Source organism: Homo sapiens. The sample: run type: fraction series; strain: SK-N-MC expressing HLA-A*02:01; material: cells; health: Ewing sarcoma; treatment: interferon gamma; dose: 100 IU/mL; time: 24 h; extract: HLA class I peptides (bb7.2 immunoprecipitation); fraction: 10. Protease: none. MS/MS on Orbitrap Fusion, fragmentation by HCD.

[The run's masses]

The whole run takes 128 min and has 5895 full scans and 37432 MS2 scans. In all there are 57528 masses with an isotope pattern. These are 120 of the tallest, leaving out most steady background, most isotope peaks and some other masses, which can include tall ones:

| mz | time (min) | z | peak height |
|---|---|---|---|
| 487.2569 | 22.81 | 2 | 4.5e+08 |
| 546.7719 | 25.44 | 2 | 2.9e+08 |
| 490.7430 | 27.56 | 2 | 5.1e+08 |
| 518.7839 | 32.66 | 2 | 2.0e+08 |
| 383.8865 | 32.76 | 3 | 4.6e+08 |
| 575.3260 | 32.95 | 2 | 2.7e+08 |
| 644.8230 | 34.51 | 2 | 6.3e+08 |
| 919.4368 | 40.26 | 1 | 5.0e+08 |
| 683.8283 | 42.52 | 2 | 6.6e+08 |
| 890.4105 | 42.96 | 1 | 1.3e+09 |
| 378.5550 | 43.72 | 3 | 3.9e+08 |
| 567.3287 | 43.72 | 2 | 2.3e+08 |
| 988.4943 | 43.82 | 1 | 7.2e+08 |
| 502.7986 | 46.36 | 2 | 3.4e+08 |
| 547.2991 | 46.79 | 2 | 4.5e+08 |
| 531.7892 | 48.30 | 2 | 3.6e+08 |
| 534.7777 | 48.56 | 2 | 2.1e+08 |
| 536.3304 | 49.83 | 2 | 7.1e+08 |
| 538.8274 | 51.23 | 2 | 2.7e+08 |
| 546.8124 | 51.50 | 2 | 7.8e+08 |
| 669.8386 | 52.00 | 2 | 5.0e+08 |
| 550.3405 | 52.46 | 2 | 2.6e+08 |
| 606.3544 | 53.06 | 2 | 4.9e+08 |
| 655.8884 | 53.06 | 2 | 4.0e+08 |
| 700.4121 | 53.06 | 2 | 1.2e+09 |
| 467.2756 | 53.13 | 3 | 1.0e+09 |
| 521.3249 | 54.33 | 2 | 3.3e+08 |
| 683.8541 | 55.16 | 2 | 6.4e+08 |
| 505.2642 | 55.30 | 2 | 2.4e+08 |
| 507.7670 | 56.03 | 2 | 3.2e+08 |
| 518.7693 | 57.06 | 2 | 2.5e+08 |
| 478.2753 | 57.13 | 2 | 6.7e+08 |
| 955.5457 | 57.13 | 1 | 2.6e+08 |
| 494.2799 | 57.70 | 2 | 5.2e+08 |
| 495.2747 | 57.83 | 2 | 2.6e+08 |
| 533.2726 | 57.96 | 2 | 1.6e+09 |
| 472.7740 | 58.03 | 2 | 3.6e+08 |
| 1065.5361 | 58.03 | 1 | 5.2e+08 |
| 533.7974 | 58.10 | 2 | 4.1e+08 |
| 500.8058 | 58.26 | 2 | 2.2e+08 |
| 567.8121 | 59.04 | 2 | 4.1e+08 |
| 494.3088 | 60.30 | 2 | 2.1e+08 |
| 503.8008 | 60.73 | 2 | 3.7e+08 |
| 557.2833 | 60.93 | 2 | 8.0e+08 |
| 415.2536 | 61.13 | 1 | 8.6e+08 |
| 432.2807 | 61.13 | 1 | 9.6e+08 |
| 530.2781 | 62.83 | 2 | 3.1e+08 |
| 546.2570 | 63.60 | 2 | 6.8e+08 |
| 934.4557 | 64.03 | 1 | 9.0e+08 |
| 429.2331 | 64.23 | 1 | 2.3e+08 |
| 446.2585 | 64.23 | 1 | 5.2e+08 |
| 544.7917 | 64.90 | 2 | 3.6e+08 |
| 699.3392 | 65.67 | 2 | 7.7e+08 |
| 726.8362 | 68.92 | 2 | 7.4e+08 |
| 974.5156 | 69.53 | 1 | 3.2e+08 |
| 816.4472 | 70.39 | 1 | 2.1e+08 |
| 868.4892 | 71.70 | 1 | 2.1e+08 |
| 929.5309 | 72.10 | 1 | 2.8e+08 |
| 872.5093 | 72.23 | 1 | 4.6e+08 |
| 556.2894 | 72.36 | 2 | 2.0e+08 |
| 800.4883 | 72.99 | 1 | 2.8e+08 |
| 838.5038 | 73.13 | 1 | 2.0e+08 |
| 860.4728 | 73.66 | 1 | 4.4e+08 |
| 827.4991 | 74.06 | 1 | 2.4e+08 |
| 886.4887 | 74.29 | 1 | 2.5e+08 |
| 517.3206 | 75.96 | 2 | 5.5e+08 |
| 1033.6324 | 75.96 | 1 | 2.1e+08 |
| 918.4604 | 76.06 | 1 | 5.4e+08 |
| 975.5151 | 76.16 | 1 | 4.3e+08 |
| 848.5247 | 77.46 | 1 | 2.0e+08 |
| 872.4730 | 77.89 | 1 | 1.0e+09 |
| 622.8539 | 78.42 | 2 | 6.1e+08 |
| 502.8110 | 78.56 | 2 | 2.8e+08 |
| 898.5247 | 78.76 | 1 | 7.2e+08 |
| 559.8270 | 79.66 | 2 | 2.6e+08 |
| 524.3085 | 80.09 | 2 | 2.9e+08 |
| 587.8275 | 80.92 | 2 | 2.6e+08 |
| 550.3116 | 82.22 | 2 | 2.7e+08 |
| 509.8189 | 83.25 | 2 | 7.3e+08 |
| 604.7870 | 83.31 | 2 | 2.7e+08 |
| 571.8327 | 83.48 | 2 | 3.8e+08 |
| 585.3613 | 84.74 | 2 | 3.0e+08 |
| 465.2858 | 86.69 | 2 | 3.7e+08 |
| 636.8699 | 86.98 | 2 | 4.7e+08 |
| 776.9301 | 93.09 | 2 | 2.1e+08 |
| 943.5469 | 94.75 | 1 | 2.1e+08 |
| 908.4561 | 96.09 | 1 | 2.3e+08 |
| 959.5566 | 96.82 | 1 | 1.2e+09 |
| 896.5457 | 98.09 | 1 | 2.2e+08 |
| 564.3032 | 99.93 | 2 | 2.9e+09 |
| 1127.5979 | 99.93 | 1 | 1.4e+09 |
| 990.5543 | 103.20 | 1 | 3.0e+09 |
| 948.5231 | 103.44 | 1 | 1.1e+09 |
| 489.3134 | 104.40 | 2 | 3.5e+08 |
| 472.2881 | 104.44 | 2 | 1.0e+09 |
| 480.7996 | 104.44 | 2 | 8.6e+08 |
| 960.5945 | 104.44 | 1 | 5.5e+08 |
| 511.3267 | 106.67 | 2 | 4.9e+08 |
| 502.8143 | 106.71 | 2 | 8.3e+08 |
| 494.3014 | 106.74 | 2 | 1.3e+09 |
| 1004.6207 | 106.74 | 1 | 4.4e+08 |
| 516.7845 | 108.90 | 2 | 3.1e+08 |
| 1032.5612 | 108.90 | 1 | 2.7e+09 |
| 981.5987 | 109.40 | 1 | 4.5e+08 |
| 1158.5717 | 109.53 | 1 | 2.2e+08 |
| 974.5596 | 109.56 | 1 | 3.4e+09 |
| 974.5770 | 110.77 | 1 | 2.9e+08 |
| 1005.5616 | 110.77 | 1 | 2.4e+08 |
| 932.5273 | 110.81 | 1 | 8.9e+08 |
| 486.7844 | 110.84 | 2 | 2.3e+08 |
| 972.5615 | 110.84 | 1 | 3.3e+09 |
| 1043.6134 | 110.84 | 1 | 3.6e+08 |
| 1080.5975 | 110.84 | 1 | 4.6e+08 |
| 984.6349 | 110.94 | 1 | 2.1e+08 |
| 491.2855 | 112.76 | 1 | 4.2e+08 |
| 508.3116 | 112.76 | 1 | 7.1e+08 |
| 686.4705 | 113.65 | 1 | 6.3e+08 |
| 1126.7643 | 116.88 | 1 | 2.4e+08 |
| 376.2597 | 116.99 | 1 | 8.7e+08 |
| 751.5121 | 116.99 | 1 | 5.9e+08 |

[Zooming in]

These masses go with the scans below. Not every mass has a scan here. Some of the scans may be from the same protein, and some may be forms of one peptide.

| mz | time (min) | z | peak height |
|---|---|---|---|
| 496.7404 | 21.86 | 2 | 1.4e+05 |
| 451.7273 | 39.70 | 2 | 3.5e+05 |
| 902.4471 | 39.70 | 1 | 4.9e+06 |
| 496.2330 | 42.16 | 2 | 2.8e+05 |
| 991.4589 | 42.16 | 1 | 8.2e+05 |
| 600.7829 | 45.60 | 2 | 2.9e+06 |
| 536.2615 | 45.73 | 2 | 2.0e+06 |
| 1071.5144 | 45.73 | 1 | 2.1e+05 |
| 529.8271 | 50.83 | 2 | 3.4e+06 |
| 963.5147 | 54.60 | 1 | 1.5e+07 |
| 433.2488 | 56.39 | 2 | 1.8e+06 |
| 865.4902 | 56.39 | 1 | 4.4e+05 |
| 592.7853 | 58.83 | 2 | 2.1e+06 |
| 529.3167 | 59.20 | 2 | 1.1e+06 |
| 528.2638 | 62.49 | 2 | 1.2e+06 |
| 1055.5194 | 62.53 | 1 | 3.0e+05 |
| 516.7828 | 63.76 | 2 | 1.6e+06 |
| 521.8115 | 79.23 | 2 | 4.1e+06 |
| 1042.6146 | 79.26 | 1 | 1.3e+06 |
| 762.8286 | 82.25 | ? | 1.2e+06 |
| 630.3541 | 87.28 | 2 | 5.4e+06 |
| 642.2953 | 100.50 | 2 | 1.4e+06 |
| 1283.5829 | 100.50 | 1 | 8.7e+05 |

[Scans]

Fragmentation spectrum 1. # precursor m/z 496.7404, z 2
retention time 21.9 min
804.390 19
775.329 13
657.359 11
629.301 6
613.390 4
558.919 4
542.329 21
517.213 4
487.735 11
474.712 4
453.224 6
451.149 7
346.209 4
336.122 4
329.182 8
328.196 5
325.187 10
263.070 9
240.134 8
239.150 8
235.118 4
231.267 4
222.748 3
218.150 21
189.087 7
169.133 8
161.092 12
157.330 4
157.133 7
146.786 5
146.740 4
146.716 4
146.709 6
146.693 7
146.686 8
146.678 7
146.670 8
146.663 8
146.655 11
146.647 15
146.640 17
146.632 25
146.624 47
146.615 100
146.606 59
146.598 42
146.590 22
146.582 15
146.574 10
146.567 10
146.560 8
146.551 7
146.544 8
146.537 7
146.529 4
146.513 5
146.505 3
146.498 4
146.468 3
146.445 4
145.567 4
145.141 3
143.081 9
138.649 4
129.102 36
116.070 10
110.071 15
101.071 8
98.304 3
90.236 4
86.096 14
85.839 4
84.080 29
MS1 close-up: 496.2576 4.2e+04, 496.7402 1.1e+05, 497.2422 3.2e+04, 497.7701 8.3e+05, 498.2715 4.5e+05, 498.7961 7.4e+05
Top hit: STM[Oxidation]DPVQKA
Estimated confidence: 99%
Protein: Zinc finger protein 385A (ZNF385A, Q96PM9) (or a close relative)
Matched peaks: 84.080 = K-NH3 immonium; 542.329 = y5; 218.150 = y2; 804.390 = y7; 775.329 = b7; 161.092 = a2; 657.359 = y6; 487.735 = precursor-H2O++; 329.182 = y6++; 101.071 = Q immonium; 451.149 = b4; 189.087 = b2; 453.224 = y8++; 328.196 = y3-H2O; 346.209 = y3; 336.122 = b3

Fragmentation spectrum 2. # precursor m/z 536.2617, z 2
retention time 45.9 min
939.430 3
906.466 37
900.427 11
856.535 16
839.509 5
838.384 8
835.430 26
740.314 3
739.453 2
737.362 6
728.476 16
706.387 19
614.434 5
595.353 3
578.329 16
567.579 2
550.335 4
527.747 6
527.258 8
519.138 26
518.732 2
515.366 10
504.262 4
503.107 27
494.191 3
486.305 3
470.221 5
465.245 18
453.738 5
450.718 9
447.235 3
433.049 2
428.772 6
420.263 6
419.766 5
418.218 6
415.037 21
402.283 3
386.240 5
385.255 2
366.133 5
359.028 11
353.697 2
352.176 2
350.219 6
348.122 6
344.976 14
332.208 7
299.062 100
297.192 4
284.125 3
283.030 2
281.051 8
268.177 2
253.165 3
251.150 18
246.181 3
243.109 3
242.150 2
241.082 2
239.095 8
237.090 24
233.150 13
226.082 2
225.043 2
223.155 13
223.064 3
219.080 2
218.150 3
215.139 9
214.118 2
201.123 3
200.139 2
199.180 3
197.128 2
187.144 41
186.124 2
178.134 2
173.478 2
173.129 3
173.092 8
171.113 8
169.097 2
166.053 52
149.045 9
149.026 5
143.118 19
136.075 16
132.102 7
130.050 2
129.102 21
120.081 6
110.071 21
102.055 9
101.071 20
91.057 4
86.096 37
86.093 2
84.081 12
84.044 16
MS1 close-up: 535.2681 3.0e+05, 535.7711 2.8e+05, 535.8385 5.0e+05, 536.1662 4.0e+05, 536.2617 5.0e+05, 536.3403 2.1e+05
Top hit: HLVDIQEAM[Oxidation]
Estimated confidence: 99%
Protein: Tripartite motif-containing protein 44 (TRIM44, Q96DX7)
Matched peaks: 166.053 = y1; 86.096 = L/I immonium; 906.466 = b8; 835.430 = b7; 237.090 = y2; 110.071 = H immonium; 101.071 = Q immonium; 706.387 = b6; 465.245 = b4; 251.150 = b2; 84.044 = E-H2O immonium; 578.329 = b5; 223.155 = a2; 102.055 = E immonium; 173.092 = y2-CH4SO; 527.258 = precursor-H2O++; 332.208 = b3-H2O; 348.122 = y3-H2O; 350.219 = b3; 418.218 = b7++; 527.747 = precursor-NH3++; 453.738 = b8++; 366.133 = y3; 504.262 = precursor-CH4SO++; 550.335 = a5; 494.191 = y4; 447.235 = b4-H2O; 353.697 = b6++; 219.080 = y2-H2O
Probably mixed in: TLQNVLRKV, 2+, precursor 535.84. Ions: 215.139 = b2; 246.181 = y2; 402.283 = y3; 515.366 = y4; 614.434 = y5; 728.476 = y6; 856.535 = y7

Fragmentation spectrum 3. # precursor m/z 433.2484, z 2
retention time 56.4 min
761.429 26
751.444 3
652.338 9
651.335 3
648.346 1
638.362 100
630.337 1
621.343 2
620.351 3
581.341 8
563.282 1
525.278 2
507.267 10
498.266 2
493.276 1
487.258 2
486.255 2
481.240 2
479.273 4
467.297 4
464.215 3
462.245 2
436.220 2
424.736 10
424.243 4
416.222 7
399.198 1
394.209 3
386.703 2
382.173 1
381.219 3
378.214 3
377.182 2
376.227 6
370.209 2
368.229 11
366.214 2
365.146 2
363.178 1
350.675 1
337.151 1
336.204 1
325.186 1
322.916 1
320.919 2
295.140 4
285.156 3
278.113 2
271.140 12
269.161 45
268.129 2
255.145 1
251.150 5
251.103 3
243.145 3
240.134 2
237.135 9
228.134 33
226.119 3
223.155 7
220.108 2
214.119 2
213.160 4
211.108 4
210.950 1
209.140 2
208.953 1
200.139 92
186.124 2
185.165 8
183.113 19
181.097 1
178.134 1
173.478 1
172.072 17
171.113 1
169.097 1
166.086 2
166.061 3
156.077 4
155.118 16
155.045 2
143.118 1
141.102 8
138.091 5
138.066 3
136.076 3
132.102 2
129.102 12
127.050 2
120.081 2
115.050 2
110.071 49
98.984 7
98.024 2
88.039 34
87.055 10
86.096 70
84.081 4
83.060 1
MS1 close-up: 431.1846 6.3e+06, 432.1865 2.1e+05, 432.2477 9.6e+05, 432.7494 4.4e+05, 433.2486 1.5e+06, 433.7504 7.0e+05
Top hit: NLGNVVHI
Estimated confidence: 99%
Protein: Ribosomal protein eL22-like (RPL22L1, Q6P5R6)
Matched peaks: 638.362 = y6; 200.139 = a2; 86.096 = L/I immonium; 110.071 = H immonium; 269.161 = y2; 228.134 = b2; 172.072 = internal GN; 271.140 = internal GNV; 368.229 = y3; 87.055 = a1; 424.736 = precursor-NH3++; 237.135 = internal VH; 581.341 = y5; 376.227 = y7++; 251.150 = y2-H2O; 424.243 = precursor-H2O++; 467.297 = y4; 211.108 = b2-NH3; 285.156 = b3; 751.444 = y7; 370.209 = internal GNVV; 214.119 = internal NV; 132.102 = y1; 481.240 = b5-NH3; 186.124 = internal NV-CO; 209.140 = internal VH-CO; 498.266 = b5; 268.129 = b3-NH3; 171.113 = internal LG; 382.173 = b4-NH3; 336.204 = internal VVH; 399.198 = b4; 143.118 = internal LG-CO

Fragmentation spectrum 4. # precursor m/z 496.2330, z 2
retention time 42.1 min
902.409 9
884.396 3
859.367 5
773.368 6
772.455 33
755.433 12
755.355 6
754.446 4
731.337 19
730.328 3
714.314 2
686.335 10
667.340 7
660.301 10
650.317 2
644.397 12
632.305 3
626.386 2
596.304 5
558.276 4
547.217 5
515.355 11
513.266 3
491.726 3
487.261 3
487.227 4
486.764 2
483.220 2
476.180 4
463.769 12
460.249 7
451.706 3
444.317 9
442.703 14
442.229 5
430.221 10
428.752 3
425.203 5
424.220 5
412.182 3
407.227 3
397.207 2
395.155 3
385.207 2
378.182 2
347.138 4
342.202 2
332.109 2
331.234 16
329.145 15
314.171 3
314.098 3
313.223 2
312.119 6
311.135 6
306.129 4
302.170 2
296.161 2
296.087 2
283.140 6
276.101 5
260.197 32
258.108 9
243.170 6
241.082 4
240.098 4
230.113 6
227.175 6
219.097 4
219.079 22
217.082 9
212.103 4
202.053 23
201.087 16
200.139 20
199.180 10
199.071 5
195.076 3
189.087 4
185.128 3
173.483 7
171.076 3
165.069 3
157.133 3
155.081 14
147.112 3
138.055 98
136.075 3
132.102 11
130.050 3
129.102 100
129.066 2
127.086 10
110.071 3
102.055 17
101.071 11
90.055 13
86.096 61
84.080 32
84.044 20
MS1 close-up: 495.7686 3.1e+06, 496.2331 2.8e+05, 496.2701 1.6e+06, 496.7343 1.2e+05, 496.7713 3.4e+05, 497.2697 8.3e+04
Top hit: LLDDTQSEA
Estimated confidence: 99%
Protein: Golgin subfamily B member 1 (GOLGB1, Q14789)
Matched peaks: 86.096 = L/I immonium; 84.044 = E-H2O immonium; 102.055 = E immonium; 201.087 = y2-H2O; 90.055 = y1; 101.071 = Q immonium; 199.180 = a2; 686.335 = b6; 902.409 = b8; 755.355 = b7-H2O; 227.175 = b2; 773.368 = b7; 219.097 = y2; 487.227 = precursor-H2O++; 306.129 = y3; 558.276 = b5; 884.396 = b8-H2O; 342.202 = b3
Probably mixed in: AM[Oxidation]QEALAKL, 2+, precursor 495.77. Ions: 132.102 = y1; 219.079 = b2; 260.197 = y2; 331.234 = y3; 347.138 = b3; 444.317 = y4; 476.180 = b4; 515.355 = y5; 547.217 = b5; 644.397 = y6; 660.301 = b6; 731.337 = b7; 772.455 = y7

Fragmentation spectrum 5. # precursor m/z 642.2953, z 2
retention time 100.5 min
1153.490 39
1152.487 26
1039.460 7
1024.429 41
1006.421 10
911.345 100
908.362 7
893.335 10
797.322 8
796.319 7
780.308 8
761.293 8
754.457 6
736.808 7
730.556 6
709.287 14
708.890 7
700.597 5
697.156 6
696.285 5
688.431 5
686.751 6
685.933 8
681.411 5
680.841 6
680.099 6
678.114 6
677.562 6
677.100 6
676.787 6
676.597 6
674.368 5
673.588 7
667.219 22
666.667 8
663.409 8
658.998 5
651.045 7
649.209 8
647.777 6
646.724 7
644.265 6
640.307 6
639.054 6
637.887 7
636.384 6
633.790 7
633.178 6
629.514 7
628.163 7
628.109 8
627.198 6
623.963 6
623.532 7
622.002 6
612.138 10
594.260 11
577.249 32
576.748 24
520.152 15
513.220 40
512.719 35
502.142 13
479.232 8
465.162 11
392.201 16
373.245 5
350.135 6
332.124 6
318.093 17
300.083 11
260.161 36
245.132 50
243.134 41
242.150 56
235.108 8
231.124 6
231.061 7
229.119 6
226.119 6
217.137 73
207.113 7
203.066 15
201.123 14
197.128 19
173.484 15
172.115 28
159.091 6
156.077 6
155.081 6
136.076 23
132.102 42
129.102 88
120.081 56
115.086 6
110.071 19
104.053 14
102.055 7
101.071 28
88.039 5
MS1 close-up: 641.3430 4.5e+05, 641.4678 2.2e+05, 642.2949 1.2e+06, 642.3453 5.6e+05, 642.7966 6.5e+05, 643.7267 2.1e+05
Top hit: MLFSDDSDLQL
Estimated confidence: 99%
Protein: Importin subunit alpha-7 (KPNA6, O60684)
Matched peaks: 911.345 = b8; 217.137 = a2; 120.081 = F immonium; 242.150 = y2-H2O; 245.132 = b2; 132.102 = y1; 1024.429 = b9; 243.134 = y2-NH3; 260.161 = y2; 101.071 = Q immonium; 1152.487 = b10; 318.093 = internal SDD; 392.201 = b3; 709.287 = b6; 104.053 = M immonium; 300.083 = internal SDD-H2O; 465.162 = internal FSDD; 594.260 = b5; 893.335 = b8-H2O; 1006.421 = b9-H2O; 479.232 = b4; 1039.460 = y9; 796.319 = b7; 350.135 = internal FSD; 332.124 = internal FSD-H2O; 373.245 = y3; 88.039 = D immonium

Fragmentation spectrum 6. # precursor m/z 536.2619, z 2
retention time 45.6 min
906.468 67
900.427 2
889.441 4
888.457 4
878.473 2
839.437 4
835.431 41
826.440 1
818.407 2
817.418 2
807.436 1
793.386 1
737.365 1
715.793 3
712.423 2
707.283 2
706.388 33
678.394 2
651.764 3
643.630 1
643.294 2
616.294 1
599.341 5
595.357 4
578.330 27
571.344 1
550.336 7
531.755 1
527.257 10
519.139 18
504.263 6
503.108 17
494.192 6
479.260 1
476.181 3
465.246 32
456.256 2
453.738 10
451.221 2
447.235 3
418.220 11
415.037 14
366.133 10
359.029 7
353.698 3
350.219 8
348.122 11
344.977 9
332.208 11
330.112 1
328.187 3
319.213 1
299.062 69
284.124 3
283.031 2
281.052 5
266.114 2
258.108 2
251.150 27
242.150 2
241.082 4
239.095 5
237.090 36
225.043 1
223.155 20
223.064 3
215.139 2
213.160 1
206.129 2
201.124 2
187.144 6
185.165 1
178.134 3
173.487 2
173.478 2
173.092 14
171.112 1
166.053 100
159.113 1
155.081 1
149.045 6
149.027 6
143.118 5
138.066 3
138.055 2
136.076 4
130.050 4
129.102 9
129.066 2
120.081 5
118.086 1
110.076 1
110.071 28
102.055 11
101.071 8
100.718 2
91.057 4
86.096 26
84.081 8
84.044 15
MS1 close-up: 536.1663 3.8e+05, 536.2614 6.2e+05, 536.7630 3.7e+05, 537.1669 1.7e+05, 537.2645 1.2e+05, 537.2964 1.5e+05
The same precursor as scan 2 and at about the same time. The peaks in common include that scan's b7, b7++, b8, b8++, y1, y2, y3 and y4.
Top hit: HLVDIQEAM[Oxidation]
Estimated confidence: 99%
Protein: Tripartite motif-containing protein 44 (TRIM44, Q96DX7)
Matched peaks: 166.053 = y1; 906.468 = b8; 835.431 = b7; 237.090 = y2; 706.388 = b6; 465.246 = b4; 110.071 = H immonium; 578.330 = b5; 251.150 = b2; 86.096 = L/I immonium; 223.155 = a2; 84.044 = E-H2O immonium; 173.092 = y2-CH4SO; 418.220 = b7++; 332.208 = b3-H2O; 348.122 = y3-H2O; 102.055 = E immonium; 366.133 = y3; 527.257 = precursor-H2O++; 453.738 = b8++; 350.219 = b3; 101.071 = Q immonium; 550.336 = a5; 494.192 = y4; 504.263 = precursor-CH4SO++; 888.457 = b8-H2O; 889.441 = b8-NH3; 353.698 = b6++; 476.181 = y4-H2O; 447.235 = b4-H2O; 328.187 = internal LVD; 878.473 = a8; 678.394 = a6; 242.150 = internal IQ; 258.108 = internal QE; 817.418 = b7-H2O; 818.407 = b7-NH3; 807.436 = a7; 213.160 = internal LV; 185.165 = internal LV-CO

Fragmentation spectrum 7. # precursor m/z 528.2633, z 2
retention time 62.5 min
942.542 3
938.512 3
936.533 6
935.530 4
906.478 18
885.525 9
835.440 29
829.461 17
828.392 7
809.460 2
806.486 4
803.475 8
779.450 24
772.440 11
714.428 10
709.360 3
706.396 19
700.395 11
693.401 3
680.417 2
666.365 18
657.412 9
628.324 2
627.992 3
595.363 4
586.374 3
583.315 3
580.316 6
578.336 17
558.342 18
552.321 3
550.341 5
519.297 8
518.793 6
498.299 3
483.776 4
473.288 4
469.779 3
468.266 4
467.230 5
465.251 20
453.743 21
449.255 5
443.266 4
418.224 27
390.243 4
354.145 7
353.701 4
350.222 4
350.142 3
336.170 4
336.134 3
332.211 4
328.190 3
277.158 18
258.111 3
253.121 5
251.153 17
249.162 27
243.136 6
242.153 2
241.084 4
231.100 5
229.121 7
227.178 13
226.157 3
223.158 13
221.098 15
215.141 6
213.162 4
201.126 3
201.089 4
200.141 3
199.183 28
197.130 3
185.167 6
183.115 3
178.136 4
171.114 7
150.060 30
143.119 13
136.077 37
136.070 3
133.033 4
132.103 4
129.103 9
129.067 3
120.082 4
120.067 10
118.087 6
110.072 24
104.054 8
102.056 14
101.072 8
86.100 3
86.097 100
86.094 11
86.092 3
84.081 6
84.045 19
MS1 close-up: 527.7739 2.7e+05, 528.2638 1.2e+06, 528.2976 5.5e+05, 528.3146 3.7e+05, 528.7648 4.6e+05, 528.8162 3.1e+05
Against scan 2, the neutral mass is about 16.00 Da lighter. Recurring here: that scan's b4, b5, b6, b6++, b7, b7++, b8 and b8++. Moved by the same mass: scan 2's y1 to 150.060, y2 to 221.098, y3 to 350.142.
Top hit: HLVDIQEAM
Estimated confidence: 99%
Protein: Tripartite motif-containing protein 44 (TRIM44, Q96DX7)
Matched peaks: 86.097 = L/I immonium; 150.060 = y1; 835.440 = b7; 418.224 = b7++; 110.072 = H immonium; 453.743 = b8++; 465.251 = b4; 706.396 = b6; 84.045 = E-H2O immonium; 906.478 = b8; 578.336 = b5; 251.153 = b2; 221.098 = y2; 102.056 = E immonium; 223.158 = a2; 101.072 = Q immonium; 104.054 = M immonium; 550.341 = a5; 332.211 = b3-H2O; 353.701 = b6++; 350.222 = b3; 350.142 = y3; 328.190 = internal LVD
Probably mixed in: LLDQIRQGI, 2+, precursor 528.31. Ions: 132.103 = y1; 227.178 = b2; 473.288 = y4; 586.374 = y5; 829.461 = y7; 942.542 = y8

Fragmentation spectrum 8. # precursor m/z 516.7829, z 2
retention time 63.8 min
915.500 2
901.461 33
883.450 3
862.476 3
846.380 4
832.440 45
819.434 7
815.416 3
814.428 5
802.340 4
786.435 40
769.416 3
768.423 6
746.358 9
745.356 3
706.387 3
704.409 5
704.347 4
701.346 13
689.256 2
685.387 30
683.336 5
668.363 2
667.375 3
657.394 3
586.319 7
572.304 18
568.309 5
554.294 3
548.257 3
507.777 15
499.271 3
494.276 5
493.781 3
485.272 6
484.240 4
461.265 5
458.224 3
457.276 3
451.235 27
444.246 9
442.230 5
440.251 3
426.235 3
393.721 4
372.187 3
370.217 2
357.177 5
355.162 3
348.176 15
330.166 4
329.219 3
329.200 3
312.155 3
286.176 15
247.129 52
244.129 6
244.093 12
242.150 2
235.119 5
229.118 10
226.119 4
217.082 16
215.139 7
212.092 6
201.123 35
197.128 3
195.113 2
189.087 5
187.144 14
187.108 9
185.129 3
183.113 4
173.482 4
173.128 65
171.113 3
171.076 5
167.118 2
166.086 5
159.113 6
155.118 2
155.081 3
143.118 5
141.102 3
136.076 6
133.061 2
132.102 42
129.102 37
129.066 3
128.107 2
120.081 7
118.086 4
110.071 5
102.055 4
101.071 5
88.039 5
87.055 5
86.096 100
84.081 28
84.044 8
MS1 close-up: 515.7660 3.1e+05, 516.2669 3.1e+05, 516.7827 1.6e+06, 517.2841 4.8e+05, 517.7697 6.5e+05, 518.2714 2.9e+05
Top hit: SLKDQLTDL
Estimated confidence: 99%
Protein: Golgin subfamily B member 1 (GOLGB1, Q14789)
Matched peaks: 86.096 = L/I immonium; 173.128 = a2; 247.129 = y2; 832.440 = y7; 132.102 = y1; 786.435 = b7; 201.123 = b2; 901.461 = b8; 685.387 = b6; 84.081 = K-NH3 immonium; 451.235 = b8++; 572.304 = b5; 217.082 = internal TD; 507.777 = precursor-H2O++; 348.176 = y3; 187.144 = internal LT-CO; 244.093 = internal DQ; 229.118 = y2-H2O; 444.246 = b4; 84.044 = Q-NH3 immonium; 215.139 = internal LT; 768.423 = b7-H2O; 485.272 = internal LKDQ; 244.129 = internal KD; 357.177 = internal DQL; 88.039 = D immonium; 189.087 = internal TD-CO; 101.071 = Q immonium; 814.428 = y7-H2O; 461.265 = y4; 442.230 = b8-H2O++; 393.721 = b7++; 704.347 = y6; 330.166 = y3-H2O; 183.113 = b2-H2O; 372.187 = internal KDQ; 458.224 = internal DQLT; 769.416 = b7-NH3; 329.219 = b3; 426.235 = b4-H2O; 883.450 = b8-H2O; 197.128 = internal LT-H2O; 667.375 = b6-H2O; 554.294 = b5-H2O; 657.394 = a6; 815.416 = y7-NH3; 242.150 = internal QL; 668.363 = b6-NH3

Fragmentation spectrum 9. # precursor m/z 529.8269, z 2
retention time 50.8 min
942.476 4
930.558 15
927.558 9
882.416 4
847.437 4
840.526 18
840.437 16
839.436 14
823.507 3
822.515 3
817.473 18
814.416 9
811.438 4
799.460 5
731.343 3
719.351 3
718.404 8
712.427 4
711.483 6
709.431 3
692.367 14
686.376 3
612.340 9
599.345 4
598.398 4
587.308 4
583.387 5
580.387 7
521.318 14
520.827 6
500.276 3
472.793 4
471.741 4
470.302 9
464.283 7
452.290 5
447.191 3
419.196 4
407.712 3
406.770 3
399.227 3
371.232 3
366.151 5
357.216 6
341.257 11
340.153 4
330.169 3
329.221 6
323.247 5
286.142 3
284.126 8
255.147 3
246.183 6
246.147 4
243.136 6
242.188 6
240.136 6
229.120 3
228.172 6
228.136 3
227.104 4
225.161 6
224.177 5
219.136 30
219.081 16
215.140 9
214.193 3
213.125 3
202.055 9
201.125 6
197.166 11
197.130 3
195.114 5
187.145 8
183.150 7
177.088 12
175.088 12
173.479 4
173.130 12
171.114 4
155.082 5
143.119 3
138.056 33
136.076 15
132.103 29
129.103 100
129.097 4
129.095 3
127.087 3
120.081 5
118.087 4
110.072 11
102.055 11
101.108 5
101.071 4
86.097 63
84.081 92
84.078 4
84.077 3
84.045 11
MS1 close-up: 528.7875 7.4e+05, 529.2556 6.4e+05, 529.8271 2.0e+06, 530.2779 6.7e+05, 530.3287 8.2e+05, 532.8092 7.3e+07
Top hit: KLVKEIESL
Estimated confidence: 99%
Protein: Golgin subfamily B member 1 (GOLGB1, Q14789)
Matched peaks: 84.081 = K-NH3 immonium; 86.097 = L/I immonium; 219.136 = y2; 132.103 = y1; 840.526 = b7; 817.473 = y7; 930.558 = y8; 521.318 = precursor-NH3++; 102.055 = E immonium; 84.045 = E-H2O immonium; 341.257 = b3; 470.302 = internal LVKE; 927.558 = b8; 718.404 = y6; 580.387 = b5-H2O; 464.283 = b8++; 520.827 = precursor-H2O++; 711.483 = b6; 201.125 = y2-H2O; 242.188 = b2; 357.216 = internal VKE; 225.161 = b2-NH3; 224.177 = b2-H2O; 799.460 = y7-H2O; 323.247 = b3-H2O; 101.108 = a1; 598.398 = b5; 822.515 = b7-H2O; 500.276 = internal KEIE; 330.169 = y3-H2O; 371.232 = internal KEI; 214.193 = a2

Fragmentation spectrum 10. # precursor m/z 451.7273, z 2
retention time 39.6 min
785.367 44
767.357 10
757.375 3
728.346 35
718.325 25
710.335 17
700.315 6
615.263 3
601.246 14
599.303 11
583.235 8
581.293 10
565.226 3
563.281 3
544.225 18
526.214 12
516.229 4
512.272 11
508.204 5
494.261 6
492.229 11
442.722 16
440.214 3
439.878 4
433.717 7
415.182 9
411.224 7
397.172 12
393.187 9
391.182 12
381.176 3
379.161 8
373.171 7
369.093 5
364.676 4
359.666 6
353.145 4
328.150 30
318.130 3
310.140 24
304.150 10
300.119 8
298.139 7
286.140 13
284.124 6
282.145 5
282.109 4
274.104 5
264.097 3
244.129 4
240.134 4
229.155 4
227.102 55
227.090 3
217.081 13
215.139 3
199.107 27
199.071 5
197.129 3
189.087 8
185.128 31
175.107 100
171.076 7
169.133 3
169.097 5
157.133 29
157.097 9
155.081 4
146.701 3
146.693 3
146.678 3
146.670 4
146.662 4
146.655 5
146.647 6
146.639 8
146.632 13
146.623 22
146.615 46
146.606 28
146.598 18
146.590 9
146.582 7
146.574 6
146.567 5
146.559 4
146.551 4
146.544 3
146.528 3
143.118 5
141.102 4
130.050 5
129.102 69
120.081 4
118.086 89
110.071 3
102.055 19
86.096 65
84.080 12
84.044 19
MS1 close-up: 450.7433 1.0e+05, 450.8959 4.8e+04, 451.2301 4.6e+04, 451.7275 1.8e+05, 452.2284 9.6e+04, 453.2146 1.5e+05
Top hit: IAPETSEGV
Estimated confidence: 99%
Protein: D-glucuronyl C5-epimerase (GLCE, O94923)
Matched peaks: 175.107 = y2; 118.086 = y1; 86.096 = L/I immonium; 227.102 = internal PE; 785.367 = b8; 728.346 = b7; 185.128 = b2; 328.150 = internal PET; 157.133 = a2; 199.107 = internal PE-CO; 718.325 = y7; 310.140 = internal PET-H2O; 102.055 = E immonium; 84.044 = E-H2O immonium; 544.225 = internal PETSE; 710.335 = b7-H2O; 442.722 = precursor-H2O++; 601.246 = internal PETSEG; 217.081 = internal SE; 286.140 = y3-H2O; 391.182 = y4; 492.229 = y5; 512.272 = b5; 599.303 = b6; 767.357 = b8-H2O; 304.150 = y3; 581.293 = b6-H2O; 415.182 = internal PETS; 157.097 = y2-H2O; 300.119 = internal ETS-H2O; 189.087 = internal TS; 373.171 = y4-H2O; 171.076 = internal TS-H2O; 411.224 = b4; 298.139 = internal APE; 700.315 = y7-H2O; 494.261 = b5-H2O; 169.097 = internal AP; 274.104 = internal SEG; 199.071 = internal SE-H2O; 141.102 = internal AP-CO; 757.375 = a8; 318.130 = internal ETS

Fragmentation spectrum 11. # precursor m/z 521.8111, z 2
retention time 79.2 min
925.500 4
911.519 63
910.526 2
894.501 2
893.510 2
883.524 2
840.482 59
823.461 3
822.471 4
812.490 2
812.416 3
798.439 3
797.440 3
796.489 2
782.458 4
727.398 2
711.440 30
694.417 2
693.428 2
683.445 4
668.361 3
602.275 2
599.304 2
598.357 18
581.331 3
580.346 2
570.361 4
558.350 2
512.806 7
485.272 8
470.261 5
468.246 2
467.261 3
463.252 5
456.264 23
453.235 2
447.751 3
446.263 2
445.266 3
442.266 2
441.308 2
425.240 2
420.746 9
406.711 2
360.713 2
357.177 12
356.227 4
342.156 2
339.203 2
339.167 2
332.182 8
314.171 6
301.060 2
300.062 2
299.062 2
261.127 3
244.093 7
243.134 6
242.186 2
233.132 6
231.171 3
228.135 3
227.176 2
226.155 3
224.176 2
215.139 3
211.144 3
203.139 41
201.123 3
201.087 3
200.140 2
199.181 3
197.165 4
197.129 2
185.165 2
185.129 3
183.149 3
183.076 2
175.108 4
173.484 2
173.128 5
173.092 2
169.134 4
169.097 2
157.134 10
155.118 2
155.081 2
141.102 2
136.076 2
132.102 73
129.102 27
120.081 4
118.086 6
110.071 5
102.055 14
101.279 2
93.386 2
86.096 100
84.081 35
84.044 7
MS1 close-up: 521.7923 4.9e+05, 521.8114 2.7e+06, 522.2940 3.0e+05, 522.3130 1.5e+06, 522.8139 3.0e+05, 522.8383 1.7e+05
Top hit: KLNELLEAI
Estimated confidence: 99%
Protein: Arf-GAP with SH3 domain, ANK repeat and PH domain-containing protein 1 (ASAP1, Q9ULH1)
Matched peaks: 86.096 = L/I immonium; 132.102 = y1; 911.519 = b8; 840.482 = b7; 203.139 = y2; 84.081 = K-NH3 immonium; 711.440 = b6; 456.264 = b8++; 598.357 = b5; 102.055 = E immonium; 357.177 = internal LNE; 420.746 = b7++; 332.182 = y3; 485.272 = b4; 84.044 = E-H2O immonium; 244.093 = internal NE; 512.806 = precursor-H2O++; 314.171 = y3-H2O; 243.134 = internal EL; 470.261 = internal LNEL; 356.227 = b3; 570.361 = a5; 683.445 = a6; 822.471 = b7-H2O; 201.087 = internal EA; 447.751 = b8-NH3++; 445.266 = y4; 215.139 = internal EL-CO; 199.181 = internal LL-CO; 581.331 = b5-NH3; 467.261 = b4-H2O; 823.461 = b7-NH3; 228.135 = internal LN; 185.129 = y2-H2O; 580.346 = b5-H2O; 812.490 = a7; 468.246 = b4-NH3; 893.510 = b8-H2O; 339.167 = internal LNE-H2O; 227.176 = internal LL; 558.350 = y5; 894.501 = b8-NH3; 173.092 = internal EA-CO; 242.186 = b2; 200.140 = internal LN-CO; 883.524 = a8; 693.428 = b6-H2O; 224.176 = b2-H2O; 339.203 = b3-NH3; 183.076 = internal EA-H2O; 694.417 = b6-NH3
Probably mixed in: M[Oxidation]LFGHPLLV, 2+, precursor 521.79. Ions: 118.086 = y1; 231.171 = y2; 261.127 = b2; 441.308 = y4; 602.275 = b5; 782.458 = y7; 812.416 = b7; 925.500 = b8

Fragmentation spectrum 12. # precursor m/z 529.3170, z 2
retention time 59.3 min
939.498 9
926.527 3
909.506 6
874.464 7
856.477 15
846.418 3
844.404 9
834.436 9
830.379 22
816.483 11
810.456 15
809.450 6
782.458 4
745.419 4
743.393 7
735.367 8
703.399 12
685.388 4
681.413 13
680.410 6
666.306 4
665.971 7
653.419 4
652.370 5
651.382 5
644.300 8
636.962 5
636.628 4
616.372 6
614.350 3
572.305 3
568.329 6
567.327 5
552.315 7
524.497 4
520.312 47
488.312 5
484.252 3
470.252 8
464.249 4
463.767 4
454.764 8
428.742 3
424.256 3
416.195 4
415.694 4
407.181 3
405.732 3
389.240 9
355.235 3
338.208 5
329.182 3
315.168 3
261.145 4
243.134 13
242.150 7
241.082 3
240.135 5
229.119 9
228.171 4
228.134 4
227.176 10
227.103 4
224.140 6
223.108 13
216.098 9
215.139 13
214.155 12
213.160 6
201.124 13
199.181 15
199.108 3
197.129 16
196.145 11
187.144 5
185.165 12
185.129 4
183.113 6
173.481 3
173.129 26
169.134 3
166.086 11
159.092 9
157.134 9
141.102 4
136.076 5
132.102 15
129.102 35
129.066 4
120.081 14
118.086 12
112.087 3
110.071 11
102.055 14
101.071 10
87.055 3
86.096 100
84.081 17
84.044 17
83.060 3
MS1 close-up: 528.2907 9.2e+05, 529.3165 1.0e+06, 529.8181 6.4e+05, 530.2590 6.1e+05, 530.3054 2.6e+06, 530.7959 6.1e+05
Top hit: QLLSQVKEL
Estimated confidence: 99%
Protein: Golgin subfamily B member 1 (GOLGB1, Q14789)
Matched peaks: 86.096 = L/I immonium; 520.312 = precursor-H2O++; 84.081 = K-NH3 immonium; 84.044 = E-H2O immonium; 132.102 = y1; 102.055 = E immonium; 243.134 = y2-H2O; 214.155 = a2; 703.399 = y6; 816.483 = y7; 101.071 = a1; 389.240 = y3; 454.764 = b8-H2O++; 242.150 = b2; 552.315 = b5-H2O; 224.140 = b2-H2O; 616.372 = y5; 909.506 = b8-NH3; 488.312 = y4; 651.382 = b6-H2O; 652.370 = b6-NH3; 338.208 = b3-NH3; 685.388 = y6-H2O; 261.145 = y2; 463.767 = b8++; 355.235 = b3; 926.527 = b8; 329.182 = internal LSQ; 424.256 = b4-H2O; 315.168 = internal SQV

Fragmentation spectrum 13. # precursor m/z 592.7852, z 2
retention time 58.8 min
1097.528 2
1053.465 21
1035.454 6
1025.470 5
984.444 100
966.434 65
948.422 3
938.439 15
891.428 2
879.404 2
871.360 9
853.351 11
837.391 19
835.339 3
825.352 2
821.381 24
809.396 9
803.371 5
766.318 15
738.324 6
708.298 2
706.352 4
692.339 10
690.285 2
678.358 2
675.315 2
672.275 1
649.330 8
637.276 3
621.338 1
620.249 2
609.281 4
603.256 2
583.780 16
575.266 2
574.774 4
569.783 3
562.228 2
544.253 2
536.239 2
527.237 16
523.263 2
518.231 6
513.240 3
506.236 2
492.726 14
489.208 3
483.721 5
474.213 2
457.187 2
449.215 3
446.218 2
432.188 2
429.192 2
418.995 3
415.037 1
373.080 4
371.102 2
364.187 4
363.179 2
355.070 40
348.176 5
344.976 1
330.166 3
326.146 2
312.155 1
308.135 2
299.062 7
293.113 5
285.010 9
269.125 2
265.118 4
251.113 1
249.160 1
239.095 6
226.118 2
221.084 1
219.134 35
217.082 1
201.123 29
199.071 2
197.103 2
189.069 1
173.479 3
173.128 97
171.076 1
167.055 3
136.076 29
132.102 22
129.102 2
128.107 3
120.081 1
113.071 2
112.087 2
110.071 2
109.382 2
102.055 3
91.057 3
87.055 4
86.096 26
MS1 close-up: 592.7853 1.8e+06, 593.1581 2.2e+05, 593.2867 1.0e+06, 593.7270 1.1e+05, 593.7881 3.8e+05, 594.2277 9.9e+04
Top hit: SLYERGMESL
Estimated confidence: 99%
Protein: D-glucuronyl C5-epimerase (GLCE, O94923)
Matched peaks: 984.444 = y8; 173.128 = a2; 966.434 = b8; 219.134 = y2; 136.076 = Y immonium; 201.123 = b2; 86.096 = L/I immonium; 821.381 = y7; 132.102 = y1; 1053.465 = b9; 837.391 = b7; 583.780 = precursor-H2O++; 527.237 = b9++; 938.439 = a8; 492.726 = y8++; 692.339 = y6; 809.396 = a7; 649.330 = b5; 1035.454 = b9-H2O; 518.231 = y5-H2O; 483.721 = b8++; 348.176 = y3; 1025.470 = a9; 803.371 = y7-H2O; 293.113 = internal YE; 265.118 = internal YE-CO; 364.187 = b3; 706.352 = b6; 102.055 = E immonium; 948.422 = b8-H2O; 449.215 = internal YER; 330.166 = y3-H2O; 536.239 = y5; 675.315 = y6-NH3; 199.071 = internal ES-H2O; 112.087 = R-NH3 immonium; 474.213 = internal ERGM; 678.358 = a6; 1097.528 = y9; 506.236 = internal YERG; 621.338 = a5; 217.082 = internal ES; 189.069 = internal GM

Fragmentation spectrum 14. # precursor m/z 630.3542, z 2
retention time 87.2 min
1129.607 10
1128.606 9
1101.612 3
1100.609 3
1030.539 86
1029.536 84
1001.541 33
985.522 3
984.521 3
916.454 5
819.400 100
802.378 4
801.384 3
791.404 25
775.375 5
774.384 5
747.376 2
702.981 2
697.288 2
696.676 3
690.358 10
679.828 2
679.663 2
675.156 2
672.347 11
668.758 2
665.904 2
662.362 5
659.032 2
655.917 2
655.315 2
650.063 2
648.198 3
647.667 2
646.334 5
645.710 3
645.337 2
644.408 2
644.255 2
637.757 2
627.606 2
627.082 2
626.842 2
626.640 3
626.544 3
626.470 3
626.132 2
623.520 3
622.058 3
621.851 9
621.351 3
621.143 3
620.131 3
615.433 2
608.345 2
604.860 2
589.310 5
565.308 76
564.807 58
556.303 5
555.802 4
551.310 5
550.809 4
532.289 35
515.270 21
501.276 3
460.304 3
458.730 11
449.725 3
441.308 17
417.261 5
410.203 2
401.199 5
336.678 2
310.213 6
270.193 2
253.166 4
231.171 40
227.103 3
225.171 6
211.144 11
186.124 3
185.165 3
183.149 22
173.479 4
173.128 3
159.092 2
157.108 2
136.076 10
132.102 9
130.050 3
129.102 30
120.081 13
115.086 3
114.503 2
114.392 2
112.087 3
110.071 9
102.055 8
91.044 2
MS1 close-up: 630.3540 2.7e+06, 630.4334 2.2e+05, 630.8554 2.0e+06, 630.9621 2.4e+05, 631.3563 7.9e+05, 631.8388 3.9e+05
Top hit: RLFDGTEPIVL
Estimated confidence: 99%
Protein: BTB/POZ domain-containing protein KCTD1 (KCTD1, Q719H9)
Matched peaks: 819.400 = b7; 1030.539 = b9 isotope; 1029.536 = b9; 565.308 = b10++ isotope; 564.807 = b10++; 231.171 = y2; 532.289 = b4; 1001.541 = a9; 791.404 = a7; 183.149 = internal PI-CO; 515.270 = b9++; 441.308 = y4; 120.081 = F immonium; 672.347 = b6-H2O; 458.730 = b8++; 211.144 = internal PI; 690.358 = b6; 1129.607 = b10 isotope; 132.102 = y1; 1128.606 = b10; 102.055 = E immonium; 310.213 = internal PIV; 916.454 = b8; 662.362 = a6; 589.310 = b5; 401.199 = b7-H2O++; 556.303 = b10-H2O++ isotope; 417.261 = b3; 802.378 = b7-NH3; 253.166 = b2-NH3; 555.802 = b10-H2O++; 1101.612 = a10 isotope; 112.087 = R-NH3 immonium; 621.351 = precursor-H2O++; 801.384 = b7-H2O; 449.725 = b8-H2O++; 227.103 = internal EP; 1100.609 = a10; 270.193 = b2; 410.203 = b7++; 336.678 = b6-H2O++

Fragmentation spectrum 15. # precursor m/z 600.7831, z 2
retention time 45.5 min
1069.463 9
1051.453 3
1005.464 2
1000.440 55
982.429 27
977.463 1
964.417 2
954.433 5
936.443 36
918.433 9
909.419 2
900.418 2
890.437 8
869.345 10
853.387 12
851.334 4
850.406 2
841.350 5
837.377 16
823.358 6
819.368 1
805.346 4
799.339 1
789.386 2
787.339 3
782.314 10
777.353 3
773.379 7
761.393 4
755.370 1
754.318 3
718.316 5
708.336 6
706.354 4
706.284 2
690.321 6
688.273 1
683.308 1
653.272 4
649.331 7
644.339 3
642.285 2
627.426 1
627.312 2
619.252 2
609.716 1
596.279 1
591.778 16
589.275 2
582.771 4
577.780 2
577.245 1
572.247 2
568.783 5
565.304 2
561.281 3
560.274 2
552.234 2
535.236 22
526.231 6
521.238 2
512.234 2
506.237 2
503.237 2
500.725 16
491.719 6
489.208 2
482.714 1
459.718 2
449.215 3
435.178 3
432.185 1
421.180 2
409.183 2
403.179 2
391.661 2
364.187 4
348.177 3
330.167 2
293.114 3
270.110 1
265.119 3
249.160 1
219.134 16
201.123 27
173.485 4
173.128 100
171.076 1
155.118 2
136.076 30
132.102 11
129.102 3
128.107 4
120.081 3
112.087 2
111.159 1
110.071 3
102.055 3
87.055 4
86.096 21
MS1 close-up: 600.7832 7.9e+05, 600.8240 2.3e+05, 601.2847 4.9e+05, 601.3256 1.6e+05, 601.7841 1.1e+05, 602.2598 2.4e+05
Compared with scan 13, this peptide measures about 16.00 Da heavier. The peaks in common include scan 13's b2, b3, b5, b6, y1, y2 and y3. Moved by the same mass, divided by the ion's charge: that scan's b7 to 853.387, b8 to 982.429, b8++ to 491.719, b9 to 1069.463, b9++ to 535.236.
Top hit: SLYERGM[Oxidation]ESL
Estimated confidence: 99%
Protein: D-glucuronyl C5-epimerase (GLCE, O94923)
Matched peaks: 173.128 = a2; 1000.440 = y8; 936.443 = y8-CH4SO; 136.076 = Y immonium; 982.429 = b8; 201.123 = b2; 535.236 = b9++; 86.096 = L/I immonium; 219.134 = y2; 591.778 = precursor-H2O++; 837.377 = y7; 500.725 = y8++; 853.387 = b7; 132.102 = y1; 918.433 = b8-CH4SO; 1069.463 = b9; 649.331 = b5; 773.379 = y7-CH4SO; 690.321 = y6-H2O; 708.336 = y6; 491.719 = b8++; 526.231 = b9-H2O++; 568.783 = precursor-CH4SO++; 954.433 = a8; 364.187 = b3; 706.354 = b6; 449.215 = internal YER; 348.177 = y3; 293.114 = internal YE; 102.055 = E immonium; 644.339 = y6-CH4SO; 1051.453 = b9-H2O; 265.119 = internal YE-CO; 552.234 = y5; 506.237 = internal YERG; 789.386 = b7-CH4SO; 1005.464 = b9-CH4SO; 330.167 = y3-H2O; 112.087 = R-NH3 immonium; 964.417 = b8-H2O; 819.368 = y7-H2O; 482.714 = b8-H2O++

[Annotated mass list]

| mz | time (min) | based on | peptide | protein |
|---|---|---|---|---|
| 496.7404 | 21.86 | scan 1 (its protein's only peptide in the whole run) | STM[Oxidation]DPVQKA | ZNF385A (or a close relative) (rests on one peptide) |
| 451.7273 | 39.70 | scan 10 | IAPETSEGV | GLCE |
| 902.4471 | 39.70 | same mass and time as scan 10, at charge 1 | IAPETSEGV | GLCE |
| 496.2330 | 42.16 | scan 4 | LLDDTQSEA | GOLGB1 |
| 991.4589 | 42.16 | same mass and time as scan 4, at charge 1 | LLDDTQSEA | GOLGB1 |
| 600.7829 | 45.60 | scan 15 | SLYERGM[Oxidation]ESL | GLCE |
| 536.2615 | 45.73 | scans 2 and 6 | HLVDIQEAM[Oxidation] | TRIM44 |
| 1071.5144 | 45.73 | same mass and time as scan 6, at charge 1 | HLVDIQEAM[Oxidation] | TRIM44 |
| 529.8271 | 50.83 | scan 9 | KLVKEIESL | GOLGB1 |
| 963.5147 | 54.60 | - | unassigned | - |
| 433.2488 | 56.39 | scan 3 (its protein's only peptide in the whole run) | NLGNVVHI | RPL22L1 (rests on one peptide) |
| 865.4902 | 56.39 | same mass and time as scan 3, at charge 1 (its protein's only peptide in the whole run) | NLGNVVHI | RPL22L1 (rests on one peptide) |
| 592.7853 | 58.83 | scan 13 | SLYERGMESL | GLCE |
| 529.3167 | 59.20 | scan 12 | QLLSQVKEL | GOLGB1 |
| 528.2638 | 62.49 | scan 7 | HLVDIQEAM | TRIM44 |
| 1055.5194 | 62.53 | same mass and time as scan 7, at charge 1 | HLVDIQEAM | TRIM44 |
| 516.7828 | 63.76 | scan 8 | SLKDQLTDL | GOLGB1 |
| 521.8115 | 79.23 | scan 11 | KLNELLEAI | ASAP1 |
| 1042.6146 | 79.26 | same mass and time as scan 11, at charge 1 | KLNELLEAI | ASAP1 |
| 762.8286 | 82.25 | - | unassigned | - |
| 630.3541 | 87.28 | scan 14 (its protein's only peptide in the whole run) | RLFDGTEPIVL | KCTD1 (rests on one peptide) |
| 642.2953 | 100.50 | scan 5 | MLFSDDSDLQL | KPNA6 |
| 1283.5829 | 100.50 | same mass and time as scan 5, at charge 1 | MLFSDDSDLQL | KPNA6 |

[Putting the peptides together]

- Scans 4, 8, 9 and 12: 4 peptides of Golgin subfamily B member 1 (GOLGB1, Q14789). These scans cover residues 748-756, 1585-1593, 2083-2091 and 2316-2324 of its 3259 residues.
- Scans 10, 13 and 15: 2 peptides of D-glucuronyl C5-epimerase (GLCE, O94923). These scans cover residues 274-282 and 536-545 of its 617 residues.